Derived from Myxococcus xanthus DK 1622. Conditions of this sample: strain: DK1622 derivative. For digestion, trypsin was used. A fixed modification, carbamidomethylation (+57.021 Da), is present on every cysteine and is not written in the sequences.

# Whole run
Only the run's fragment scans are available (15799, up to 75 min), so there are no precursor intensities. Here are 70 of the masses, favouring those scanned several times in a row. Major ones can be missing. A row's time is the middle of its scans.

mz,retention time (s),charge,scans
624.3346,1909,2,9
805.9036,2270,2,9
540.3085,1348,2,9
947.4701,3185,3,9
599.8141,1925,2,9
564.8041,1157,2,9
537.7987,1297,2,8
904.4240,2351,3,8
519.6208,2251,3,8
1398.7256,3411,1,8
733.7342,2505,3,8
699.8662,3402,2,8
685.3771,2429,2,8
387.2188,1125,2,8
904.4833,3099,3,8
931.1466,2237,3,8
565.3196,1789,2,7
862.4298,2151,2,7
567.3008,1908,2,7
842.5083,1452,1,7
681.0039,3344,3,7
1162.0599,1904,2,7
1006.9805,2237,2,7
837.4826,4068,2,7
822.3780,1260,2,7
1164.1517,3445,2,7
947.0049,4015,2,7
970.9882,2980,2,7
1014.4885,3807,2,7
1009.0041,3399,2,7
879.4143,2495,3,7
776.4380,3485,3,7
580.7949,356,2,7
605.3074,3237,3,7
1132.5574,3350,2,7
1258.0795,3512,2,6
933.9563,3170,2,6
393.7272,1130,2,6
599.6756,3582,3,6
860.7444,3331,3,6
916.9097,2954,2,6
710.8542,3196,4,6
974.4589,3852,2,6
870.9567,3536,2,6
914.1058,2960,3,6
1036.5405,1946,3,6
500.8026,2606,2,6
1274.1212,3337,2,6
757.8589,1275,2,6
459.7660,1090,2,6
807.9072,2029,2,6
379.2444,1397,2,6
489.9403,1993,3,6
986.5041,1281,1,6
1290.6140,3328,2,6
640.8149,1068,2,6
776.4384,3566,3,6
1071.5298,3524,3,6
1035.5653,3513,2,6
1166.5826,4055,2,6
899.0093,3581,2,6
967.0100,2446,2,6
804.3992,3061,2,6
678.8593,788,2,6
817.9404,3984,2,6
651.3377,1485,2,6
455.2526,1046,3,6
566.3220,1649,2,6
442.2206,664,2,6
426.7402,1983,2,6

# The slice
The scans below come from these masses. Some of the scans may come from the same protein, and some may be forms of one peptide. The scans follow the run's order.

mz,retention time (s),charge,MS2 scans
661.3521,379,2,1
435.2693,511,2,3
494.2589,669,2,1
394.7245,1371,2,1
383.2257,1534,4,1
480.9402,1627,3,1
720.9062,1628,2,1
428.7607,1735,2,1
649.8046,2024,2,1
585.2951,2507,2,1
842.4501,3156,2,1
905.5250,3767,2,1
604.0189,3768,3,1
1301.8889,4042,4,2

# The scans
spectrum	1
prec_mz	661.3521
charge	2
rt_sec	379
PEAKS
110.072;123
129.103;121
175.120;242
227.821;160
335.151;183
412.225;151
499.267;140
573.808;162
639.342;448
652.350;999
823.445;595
Best candidate: GTPSRPPQAPASR
Reliability: 60%
Protein: Aminopeptidase (MXAN_7158, Q1CWF2), if the peptide is right
Ion assignments: 175.120 y1, 412.225 y8(2+), 499.267 b5, 573.808 y11-NH3(2+), 652.350 prec-H2O(2+), 823.445 y8

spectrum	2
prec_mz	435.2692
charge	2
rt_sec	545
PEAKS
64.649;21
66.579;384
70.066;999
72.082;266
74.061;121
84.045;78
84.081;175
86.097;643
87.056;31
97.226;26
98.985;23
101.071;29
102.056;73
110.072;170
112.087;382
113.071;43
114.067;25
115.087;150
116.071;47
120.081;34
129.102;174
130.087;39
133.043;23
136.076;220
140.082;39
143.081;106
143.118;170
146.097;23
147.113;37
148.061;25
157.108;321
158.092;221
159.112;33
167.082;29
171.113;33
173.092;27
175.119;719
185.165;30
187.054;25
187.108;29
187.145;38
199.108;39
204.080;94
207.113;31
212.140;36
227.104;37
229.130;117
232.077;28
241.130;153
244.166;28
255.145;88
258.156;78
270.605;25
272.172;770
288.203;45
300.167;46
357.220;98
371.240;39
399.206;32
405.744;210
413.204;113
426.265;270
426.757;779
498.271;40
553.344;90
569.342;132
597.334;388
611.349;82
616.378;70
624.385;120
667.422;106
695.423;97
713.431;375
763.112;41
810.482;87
Best candidate: RTLGPVAR
Reliability: 40%
Alternatives: RPSLVAAR (prob. 25%)
The evidence is split between these peptides.
Protein: UvrABC system protein A (uvrA, Q1D9R5), if the peptide is right
Ion assignments (best match): 70.066 immonium P, 72.082 immonium V, 74.061 immonium T, 86.097 immonium L/I, 112.087 immonium R-NH3, 143.118 internal-LG-CO, 157.108 y1-H2O, 158.092 y1-NH3, 171.113 internal-LG, 175.119 y1, 229.130 y2-NH3, 241.130 b2-NH3, 258.156 b2, 357.220 y7(2+), 371.240 b3, 426.265 prec-H2O(2+), 426.757 prec-NH3(2+), 624.385 b6, 667.422 a7, 695.423 b7, 713.431 y7

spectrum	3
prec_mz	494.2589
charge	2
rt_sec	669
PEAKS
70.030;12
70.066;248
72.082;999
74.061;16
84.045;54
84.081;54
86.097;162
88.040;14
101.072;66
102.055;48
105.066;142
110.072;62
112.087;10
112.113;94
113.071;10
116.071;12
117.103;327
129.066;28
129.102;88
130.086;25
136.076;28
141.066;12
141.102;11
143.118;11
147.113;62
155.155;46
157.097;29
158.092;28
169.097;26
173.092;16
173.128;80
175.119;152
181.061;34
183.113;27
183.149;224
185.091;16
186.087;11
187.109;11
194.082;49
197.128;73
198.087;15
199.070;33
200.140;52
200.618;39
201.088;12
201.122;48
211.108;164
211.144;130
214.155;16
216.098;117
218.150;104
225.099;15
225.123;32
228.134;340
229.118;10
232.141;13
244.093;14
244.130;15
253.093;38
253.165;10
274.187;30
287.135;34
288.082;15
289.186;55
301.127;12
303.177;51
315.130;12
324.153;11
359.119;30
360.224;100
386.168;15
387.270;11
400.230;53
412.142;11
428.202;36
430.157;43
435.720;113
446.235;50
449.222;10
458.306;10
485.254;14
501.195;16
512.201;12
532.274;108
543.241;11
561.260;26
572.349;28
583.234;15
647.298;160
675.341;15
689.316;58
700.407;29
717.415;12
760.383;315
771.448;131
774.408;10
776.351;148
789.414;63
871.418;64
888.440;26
Best candidate: VQLDGDAAAK
Reliability: 99%
Protein: Aminopeptidase (MXAN_7158, Q1CWF2)
Ion assignments: 72.082 immonium V, 84.045 immonium Q-NH3, 84.081 immonium K-NH3, 86.097 immonium L/I, 88.040 immonium D, 101.072 immonium Q, 129.102 y1-H2O, 130.086 y1-NH3, 147.113 y1, 200.140 a2, 201.122 y2-NH3, 211.108 b2-NH3, 218.150 y2, 228.134 b2, 229.118 internal-LD, 244.093 internal-GDA, 288.082 internal-DGD, 289.186 y3, 315.130 internal-GDAA, 324.153 y7(2+), 359.119 internal-DGDA, 360.224 y4, 435.720 y9-H2O(2+), 485.254 prec-H2O(2+), 532.274 y6, 647.298 y7, 760.383 y8, 871.418 y9-NH3, 888.440 y9

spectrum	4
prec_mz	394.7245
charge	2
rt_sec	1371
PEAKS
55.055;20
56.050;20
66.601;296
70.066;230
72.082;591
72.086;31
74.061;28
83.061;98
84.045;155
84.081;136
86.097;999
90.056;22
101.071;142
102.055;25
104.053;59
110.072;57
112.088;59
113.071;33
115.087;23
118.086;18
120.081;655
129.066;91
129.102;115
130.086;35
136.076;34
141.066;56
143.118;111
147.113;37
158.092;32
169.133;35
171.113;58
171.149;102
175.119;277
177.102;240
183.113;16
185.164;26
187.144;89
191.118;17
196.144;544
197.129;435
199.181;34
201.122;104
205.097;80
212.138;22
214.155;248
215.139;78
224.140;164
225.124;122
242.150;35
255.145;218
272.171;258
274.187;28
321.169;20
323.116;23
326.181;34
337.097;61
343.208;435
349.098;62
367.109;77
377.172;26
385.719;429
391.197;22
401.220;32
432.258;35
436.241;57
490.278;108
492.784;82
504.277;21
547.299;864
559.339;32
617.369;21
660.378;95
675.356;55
Best candidate: QLGFAPR
Reliability: 99%
Protein: Aminopeptidase (MXAN_7158, Q1CWF2)
Ion assignments: 70.066 immonium P, 84.045 immonium Q-NH3, 86.097 immonium L/I, 101.071 a1, 112.088 immonium R-NH3, 120.081 immonium F, 143.118 internal-LG-CO, 158.092 y1-NH3, 171.113 internal-LG, 175.119 y1, 177.102 internal-GF-CO, 205.097 internal-GF, 214.155 a2, 224.140 b2-H2O, 225.124 b2-NH3, 242.150 b2, 255.145 y2-NH3, 272.171 y2, 326.181 y3-NH3, 343.208 y3, 385.719 prec-H2O(2+), 490.278 y4, 547.299 y5, 660.378 y6

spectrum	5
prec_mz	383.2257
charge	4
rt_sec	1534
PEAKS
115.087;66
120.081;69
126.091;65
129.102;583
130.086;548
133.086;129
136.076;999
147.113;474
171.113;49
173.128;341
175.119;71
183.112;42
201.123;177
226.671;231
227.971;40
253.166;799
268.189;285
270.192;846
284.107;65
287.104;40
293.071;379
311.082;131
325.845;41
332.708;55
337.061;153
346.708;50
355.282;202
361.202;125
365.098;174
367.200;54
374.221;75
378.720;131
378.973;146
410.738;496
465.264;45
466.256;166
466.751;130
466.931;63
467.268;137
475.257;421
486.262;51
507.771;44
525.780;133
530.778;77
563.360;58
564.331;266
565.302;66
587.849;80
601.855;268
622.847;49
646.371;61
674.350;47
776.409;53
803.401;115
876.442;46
Best candidate: LRLPTEVRPTGYK
Reliability: 99%
Protein: Aminopeptidase (MXAN_7158, Q1CWF2)
Ion assignments: 129.102 y1-H2O, 130.086 y1-NH3, 136.076 immonium Y, 147.113 y1, 253.166 b2-NH3, 270.192 b2, 346.708 b6-H2O(2+), 355.282 a3, 361.202 y6(2+), 367.200 y3, 378.720 prec-H2O(4+), 378.973 prec-NH3(4+), 410.738 y7(2+), 466.256 y8-H2O(2+), 466.751 y8-NH3(2+), 475.257 y8(2+), 525.780 y9(2+), 563.360 b5-H2O, 565.302 y5, 601.855 b11-H2O(2+)

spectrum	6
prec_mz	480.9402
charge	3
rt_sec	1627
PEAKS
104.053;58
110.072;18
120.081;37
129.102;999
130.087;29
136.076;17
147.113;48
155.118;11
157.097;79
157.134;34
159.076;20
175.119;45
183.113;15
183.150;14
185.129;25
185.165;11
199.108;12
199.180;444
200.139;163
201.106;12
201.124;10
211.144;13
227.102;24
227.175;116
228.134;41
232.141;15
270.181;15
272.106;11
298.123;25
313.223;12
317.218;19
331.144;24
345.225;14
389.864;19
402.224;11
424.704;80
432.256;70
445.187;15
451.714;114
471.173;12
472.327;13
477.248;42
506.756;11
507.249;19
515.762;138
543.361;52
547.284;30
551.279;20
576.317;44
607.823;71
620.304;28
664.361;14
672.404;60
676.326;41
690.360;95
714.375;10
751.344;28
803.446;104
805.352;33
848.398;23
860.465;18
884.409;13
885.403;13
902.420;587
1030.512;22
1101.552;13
Best candidate: LILAKPEEDSLGR
Reliability: 99%
Protein: Aminopeptidase (MXAN_7158, Q1CWF2)
Ion assignments: 157.134 internal-LA-CO, 175.119 y1, 183.113 internal-SL-H2O, 185.129 internal-LA, 199.108 internal-PE-CO, 199.180 a2, 200.139 internal-AK, 201.124 internal-SL, 227.102 internal-PE, 227.175 b2, 232.141 y2, 313.223 internal-LAK, 345.225 y3, 432.256 y4, 451.714 y8(2+), 471.173 internal-PEED, 506.756 y9-H2O(2+), 507.249 y9-NH3(2+), 515.762 y9(2+), 547.284 y5, 551.279 y10(2+), 607.823 y11(2+), 664.361 y12(2+), 676.326 y6, 884.409 y8-H2O, 885.403 y8-NH3, 902.420 y8, 1030.512 y9, 1101.552 y10
Probably co-isolated: TGMEAAIIR/2 at m/z 481.26, with 159.076 b2, 472.327 y4, 543.361 y5, 672.404 y6, 803.446 y7, 860.465 y8

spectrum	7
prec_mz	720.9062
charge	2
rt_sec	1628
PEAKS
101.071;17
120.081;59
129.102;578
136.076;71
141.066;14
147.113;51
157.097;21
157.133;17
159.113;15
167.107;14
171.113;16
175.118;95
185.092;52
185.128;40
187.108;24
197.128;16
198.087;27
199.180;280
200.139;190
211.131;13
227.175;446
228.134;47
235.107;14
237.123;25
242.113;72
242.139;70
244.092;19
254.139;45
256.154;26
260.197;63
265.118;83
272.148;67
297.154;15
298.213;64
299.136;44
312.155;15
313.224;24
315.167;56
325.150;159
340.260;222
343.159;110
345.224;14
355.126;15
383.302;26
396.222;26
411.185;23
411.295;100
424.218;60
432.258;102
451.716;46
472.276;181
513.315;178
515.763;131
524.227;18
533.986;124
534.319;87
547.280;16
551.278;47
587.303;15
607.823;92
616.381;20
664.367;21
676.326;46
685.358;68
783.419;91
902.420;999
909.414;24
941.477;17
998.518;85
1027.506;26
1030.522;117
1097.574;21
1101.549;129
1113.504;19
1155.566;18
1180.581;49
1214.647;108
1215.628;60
The same neutral mass as scan 6, in a different charge state and at about the same time. Shared peaks include scan 6's y8, y8(2+), y9, y9(2+), y10, y10(2+), y11(2+) and y12(2+).
Best candidate: LILAKPEEDSLGR
Reliability: 99%
Protein: Aminopeptidase (MXAN_7158, Q1CWF2)
Ion assignments: 157.133 internal-LA-CO, 171.113 internal-LG, 175.118 y1, 185.128 internal-LA, 199.180 a2, 200.139 internal-AK, 227.175 b2, 298.213 internal-ILA, 313.224 internal-LAK, 340.260 b3, 345.224 y3, 383.302 a4, 411.295 b4, 432.258 y4, 451.716 y8(2+), 515.763 y9(2+), 547.280 y5, 551.278 y10(2+), 607.823 y11(2+), 664.367 y12(2+), 676.326 y6, 902.420 y8, 1030.522 y9, 1101.549 y10, 1214.647 y11

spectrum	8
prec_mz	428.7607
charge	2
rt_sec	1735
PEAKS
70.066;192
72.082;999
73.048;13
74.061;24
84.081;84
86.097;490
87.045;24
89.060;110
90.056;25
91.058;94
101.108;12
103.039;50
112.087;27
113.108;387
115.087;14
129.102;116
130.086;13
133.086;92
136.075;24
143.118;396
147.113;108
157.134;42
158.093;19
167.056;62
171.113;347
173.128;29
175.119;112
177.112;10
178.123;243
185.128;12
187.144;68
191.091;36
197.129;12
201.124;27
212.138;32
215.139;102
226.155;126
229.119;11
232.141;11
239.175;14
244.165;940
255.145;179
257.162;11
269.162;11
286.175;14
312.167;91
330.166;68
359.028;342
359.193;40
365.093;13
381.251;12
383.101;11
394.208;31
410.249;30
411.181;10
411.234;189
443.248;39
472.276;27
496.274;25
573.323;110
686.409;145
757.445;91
Best candidate: VALTLDPK
Reliability: 99%
Protein: Aminopeptidase (MXAN_7158, Q1CWF2)
Ion assignments: 70.066 immonium P, 72.082 immonium V, 74.061 immonium T, 84.081 immonium K-NH3, 86.097 immonium L/I, 101.108 immonium K, 129.102 y1-H2O, 130.086 y1-NH3, 143.118 a2, 147.113 y1, 157.134 internal-AL-CO, 171.113 b2, 185.128 internal-AL, 187.144 internal-LT-CO, 197.129 internal-LT-H2O, 201.124 internal-LD-CO, 215.139 internal-LT, 226.155 y2-H2O, 229.119 internal-LD, 244.165 y2, 286.175 internal-ALT, 330.166 internal-TLD, 359.193 y3, 443.248 internal-LTLD, 472.276 y4, 573.323 y5, 686.409 y6, 757.445 y7

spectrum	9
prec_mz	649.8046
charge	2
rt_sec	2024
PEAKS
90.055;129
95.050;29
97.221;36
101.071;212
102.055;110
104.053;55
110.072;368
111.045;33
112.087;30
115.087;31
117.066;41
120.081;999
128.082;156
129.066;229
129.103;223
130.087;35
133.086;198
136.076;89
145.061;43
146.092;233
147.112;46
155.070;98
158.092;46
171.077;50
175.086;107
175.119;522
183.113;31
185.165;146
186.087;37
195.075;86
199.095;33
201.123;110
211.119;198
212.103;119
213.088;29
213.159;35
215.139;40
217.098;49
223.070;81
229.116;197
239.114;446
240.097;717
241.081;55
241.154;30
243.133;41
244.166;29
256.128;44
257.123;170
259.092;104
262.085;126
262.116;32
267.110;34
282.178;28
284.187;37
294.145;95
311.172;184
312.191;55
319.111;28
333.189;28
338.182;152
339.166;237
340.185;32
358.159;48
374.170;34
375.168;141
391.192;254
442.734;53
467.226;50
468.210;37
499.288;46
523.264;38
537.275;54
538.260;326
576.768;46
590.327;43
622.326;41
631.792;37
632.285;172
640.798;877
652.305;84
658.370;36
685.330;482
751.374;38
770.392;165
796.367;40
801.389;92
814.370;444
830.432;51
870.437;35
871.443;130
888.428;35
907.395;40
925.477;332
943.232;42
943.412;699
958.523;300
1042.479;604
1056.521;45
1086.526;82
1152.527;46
Best candidate: QQVEEFFSER
Reliability: 99%
Protein: Aminopeptidase (MXAN_7158, Q1CWF2)
Ion assignments: 101.071 a1, 102.055 immonium E, 112.087 immonium R-NH3, 120.081 immonium F, 158.092 y1-NH3, 175.119 y1, 201.123 internal-VE-CO, 229.116 internal-VE, 239.114 b2-H2O, 240.097 b2-NH3, 241.081 internal-EE-H2O, 257.123 b2, 259.092 internal-EE, 338.182 b3-H2O, 339.166 b3-NH3, 358.159 internal-VEE, 374.170 y3-NH3, 391.192 y3, 467.226 b4-H2O, 468.210 b4-NH3, 538.260 y4, 576.768 y9-H2O(2+), 640.798 prec-H2O(2+), 685.330 y5, 796.367 y6-H2O, 814.370 y6, 943.412 y7, 1042.479 y8, 1152.527 y9-H2O
Probably co-isolated: FNEDGTHDTTFGAGGVTHVDFGTGR/4 at m/z 649.54, with 262.116 b2, 333.189 y3, 537.275 y5, 652.305 y6, 751.374 y7, 888.428 y8

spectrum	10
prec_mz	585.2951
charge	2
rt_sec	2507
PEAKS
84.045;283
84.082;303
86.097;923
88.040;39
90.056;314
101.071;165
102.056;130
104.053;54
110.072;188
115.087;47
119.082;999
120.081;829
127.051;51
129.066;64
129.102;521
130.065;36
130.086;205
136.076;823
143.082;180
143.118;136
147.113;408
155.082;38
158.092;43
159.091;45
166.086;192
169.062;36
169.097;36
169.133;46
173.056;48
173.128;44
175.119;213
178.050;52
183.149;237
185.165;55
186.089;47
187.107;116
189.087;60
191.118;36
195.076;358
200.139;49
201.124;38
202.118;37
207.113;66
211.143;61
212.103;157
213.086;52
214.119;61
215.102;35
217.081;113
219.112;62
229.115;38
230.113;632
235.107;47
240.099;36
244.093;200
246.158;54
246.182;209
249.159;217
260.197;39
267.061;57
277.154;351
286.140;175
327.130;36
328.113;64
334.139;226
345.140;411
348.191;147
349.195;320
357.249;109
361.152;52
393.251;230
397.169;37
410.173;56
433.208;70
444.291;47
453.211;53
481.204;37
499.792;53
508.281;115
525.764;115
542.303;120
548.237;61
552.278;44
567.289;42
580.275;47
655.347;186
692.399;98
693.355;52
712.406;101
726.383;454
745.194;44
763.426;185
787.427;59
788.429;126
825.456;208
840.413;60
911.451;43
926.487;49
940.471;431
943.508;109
Best candidate: TQDVAFDFVK
Reliability: 99%
Protein: Aminopeptidase (MXAN_7158, Q1CWF2)
Ion assignments: 84.045 immonium Q-NH3, 84.082 immonium K-NH3, 88.040 immonium D, 101.071 immonium Q, 120.081 immonium F, 129.102 y1-H2O, 130.086 y1-NH3, 147.113 y1, 202.118 a2, 212.103 b2-H2O, 213.086 b2-NH3, 230.113 b2, 246.182 y2, 286.140 internal-DVA, 327.130 b3-H2O, 328.113 b3-NH3, 334.139 internal-AFD, 345.140 b3, 393.251 y3, 410.173 internal-FDF, 433.208 internal-DVAF, 508.281 y4, 525.764 y9-H2O(2+), 655.347 y5, 726.383 y6, 825.456 y7, 940.471 y8

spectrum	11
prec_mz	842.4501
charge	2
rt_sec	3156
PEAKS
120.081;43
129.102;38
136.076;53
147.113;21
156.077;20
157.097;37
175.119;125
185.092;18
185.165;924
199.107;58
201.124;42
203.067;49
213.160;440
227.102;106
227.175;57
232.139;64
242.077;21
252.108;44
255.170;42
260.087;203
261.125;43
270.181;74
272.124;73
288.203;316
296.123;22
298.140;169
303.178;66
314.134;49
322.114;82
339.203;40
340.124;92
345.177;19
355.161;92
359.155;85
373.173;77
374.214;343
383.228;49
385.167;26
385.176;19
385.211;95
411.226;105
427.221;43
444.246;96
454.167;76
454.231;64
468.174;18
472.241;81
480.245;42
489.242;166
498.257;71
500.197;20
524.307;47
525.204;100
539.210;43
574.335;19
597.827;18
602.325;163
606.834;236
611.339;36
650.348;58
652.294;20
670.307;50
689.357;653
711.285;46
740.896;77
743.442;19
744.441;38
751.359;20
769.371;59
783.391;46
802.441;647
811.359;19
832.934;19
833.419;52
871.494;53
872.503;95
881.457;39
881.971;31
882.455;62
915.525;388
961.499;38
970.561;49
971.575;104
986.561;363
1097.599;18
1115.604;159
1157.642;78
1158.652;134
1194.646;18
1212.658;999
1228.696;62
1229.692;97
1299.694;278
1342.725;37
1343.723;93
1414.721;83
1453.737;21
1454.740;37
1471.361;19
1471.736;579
Best candidate: LVGDSPEALLSLDAAGR
Reliability: 99%
Protein: Aminopeptidase (MXAN_7158, Q1CWF2)
Ion assignments: 129.102 internal-VG-CO, 157.097 internal-VG, 175.119 y1, 185.092 internal-SP, 185.165 a2, 199.107 internal-PE-CO, 201.124 internal-LS, 213.160 b2, 227.102 internal-PE, 227.175 internal-LL, 232.139 y2, 242.077 internal-GDS-H2O, 260.087 internal-GDS, 270.181 b3, 272.124 internal-VGD, 296.123 internal-SPE-H2O, 298.140 internal-PEA, 303.178 y3, 314.134 internal-SPE, 359.155 internal-VGDS, 374.214 y4, 385.211 b4, 411.226 internal-PEAL, 444.246 a5, 454.231 b5-H2O, 472.241 b5, 489.242 y5, 524.307 internal-PEALL, 597.827 y12-H2O(2+), 602.325 y6, 606.834 y12(2+), 611.339 internal-PEALLS, 650.348 y13(2+), 689.357 y7, 751.359 b8-H2O, 769.371 b8, 802.441 y8, 882.455 b9, 915.525 y9, 986.561 y10, 1097.599 y11-H2O, 1115.604 y11, 1194.646 y12-H2O, 1212.658 y12, 1299.694 y13, 1414.721 y14, 1453.737 y15-H2O, 1471.736 y15
Probably co-isolated: SDHNAWVQAVVADLR/2 at m/z 840.92, with 203.067 b2, 288.203 y2, 340.124 b3, 454.167 b4, 525.204 b5, 711.285 b6, 743.442 y7, 871.494 y8, 970.561 y9

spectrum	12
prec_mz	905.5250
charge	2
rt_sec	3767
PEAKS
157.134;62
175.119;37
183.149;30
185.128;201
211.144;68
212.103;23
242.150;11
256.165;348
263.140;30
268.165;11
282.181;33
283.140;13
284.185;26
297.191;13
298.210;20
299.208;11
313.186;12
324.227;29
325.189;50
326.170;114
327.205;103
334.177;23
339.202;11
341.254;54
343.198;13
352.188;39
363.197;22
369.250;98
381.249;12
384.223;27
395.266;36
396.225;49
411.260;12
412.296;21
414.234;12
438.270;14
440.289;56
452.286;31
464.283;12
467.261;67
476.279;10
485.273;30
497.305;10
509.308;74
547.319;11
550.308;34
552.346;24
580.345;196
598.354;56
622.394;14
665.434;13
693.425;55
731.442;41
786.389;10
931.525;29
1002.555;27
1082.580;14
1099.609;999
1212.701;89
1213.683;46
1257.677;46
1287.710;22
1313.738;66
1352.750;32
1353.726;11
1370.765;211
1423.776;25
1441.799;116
Best candidate: ALALAGTIPAAEALALTSR
Reliability: 99%
Protein: Aminopeptidase (MXAN_7158, Q1CWF2)
Ion assignments: 157.134 a2, 175.119 y1, 183.149 internal-IP-CO, 185.128 b2, 211.144 internal-IP, 242.150 internal-LAG, 256.165 b3, 282.181 internal-IPA, 298.210 internal-LAL, 313.186 internal-ALAG, 341.254 a4, 343.198 internal-LAGT, 363.197 y3, 369.250 b4, 440.289 b5, 476.279 y4, 497.305 b6, 547.319 y5, 550.308 y11(2+), 580.345 b7-H2O, 598.354 b7, 693.425 b8-H2O, 731.442 y7, 931.525 y9, 1002.555 y10, 1082.580 y11-NH3, 1099.609 y11, 1212.701 y12, 1313.738 y13, 1352.750 y14-H2O, 1353.726 y14-NH3, 1370.765 y14, 1423.776 y15-H2O, 1441.799 y15

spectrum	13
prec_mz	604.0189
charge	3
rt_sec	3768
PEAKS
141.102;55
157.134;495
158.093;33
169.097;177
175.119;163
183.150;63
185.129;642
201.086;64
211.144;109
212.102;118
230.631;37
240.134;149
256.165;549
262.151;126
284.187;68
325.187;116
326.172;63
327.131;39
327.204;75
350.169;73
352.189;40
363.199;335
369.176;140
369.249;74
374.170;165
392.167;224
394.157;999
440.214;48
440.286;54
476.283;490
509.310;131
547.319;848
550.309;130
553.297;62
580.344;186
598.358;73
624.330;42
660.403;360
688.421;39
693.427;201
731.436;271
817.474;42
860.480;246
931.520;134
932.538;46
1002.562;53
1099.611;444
The same neutral mass as scan 12, in a different charge state and at about the same time. Shared peaks include scan 12's y3, y4, y5, y7, y9, y10, y11 and y11(2+).
Best candidate: ALALAGTIPAAEALALTSR
Reliability: 99%
Protein: Aminopeptidase (MXAN_7158, Q1CWF2)
Ion assignments: 141.102 internal-PA-CO, 157.134 a2, 158.093 y1-NH3, 169.097 internal-PA, 175.119 y1, 183.150 internal-IP-CO, 185.129 b2, 201.086 internal-AE, 211.144 internal-IP, 240.134 internal-PAA, 256.165 b3, 262.151 y2, 363.199 y3, 369.176 internal-PAAE, 369.249 b4, 440.214 internal-PAAEA, 440.286 b5, 476.283 y4, 547.319 y5, 550.309 y11(2+), 553.297 internal-PAAEAL, 580.344 b7-H2O, 598.358 b7, 660.403 y6, 693.427 b8-H2O, 731.436 y7, 860.480 y8, 931.520 y9, 1002.562 y10, 1099.611 y11

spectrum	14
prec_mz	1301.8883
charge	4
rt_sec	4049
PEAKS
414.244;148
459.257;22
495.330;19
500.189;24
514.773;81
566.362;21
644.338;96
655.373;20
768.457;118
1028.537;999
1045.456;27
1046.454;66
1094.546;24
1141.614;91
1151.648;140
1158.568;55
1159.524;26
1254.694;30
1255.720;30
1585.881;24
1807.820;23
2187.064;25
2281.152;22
Best candidate: unidentified

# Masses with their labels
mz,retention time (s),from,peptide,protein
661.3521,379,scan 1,GTPSRPPQAPASR (uncertain),"Aminopeptidase (Q1CWF2), if the peptide is right"
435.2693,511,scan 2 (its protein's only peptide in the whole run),RTLGPVAR (only a guess),"uvrA, if the peptide is right (rests on one peptide)"
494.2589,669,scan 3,VQLDGDAAAK,Aminopeptidase (Q1CWF2)
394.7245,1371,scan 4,QLGFAPR,Aminopeptidase (Q1CWF2)
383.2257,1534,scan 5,LRLPTEVRPTGYK,Aminopeptidase (Q1CWF2)
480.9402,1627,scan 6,LILAKPEEDSLGR,Aminopeptidase (Q1CWF2)
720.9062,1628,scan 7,LILAKPEEDSLGR,Aminopeptidase (Q1CWF2)
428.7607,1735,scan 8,VALTLDPK,Aminopeptidase (Q1CWF2)
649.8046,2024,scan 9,QQVEEFFSER,Aminopeptidase (Q1CWF2)
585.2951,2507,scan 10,TQDVAFDFVK,Aminopeptidase (Q1CWF2)
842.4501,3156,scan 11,LVGDSPEALLSLDAAGR,Aminopeptidase (Q1CWF2)
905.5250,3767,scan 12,ALALAGTIPAAEALALTSR,Aminopeptidase (Q1CWF2)
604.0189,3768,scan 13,ALALAGTIPAAEALALTSR,Aminopeptidase (Q1CWF2)
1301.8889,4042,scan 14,no label,-

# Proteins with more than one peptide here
- Scans 3, 4, 5, 6, 7, 8, 9, 10, 11, 12 and 13: 9 peptides of Aminopeptidase (MXAN_7158, Q1CWF2). These scans cover residues 50-70, 320-332, 580-589, 612-630, 677-683, 811-820, 826-842 and 857-866 of its 917 residues. Scan 1 may belong here too.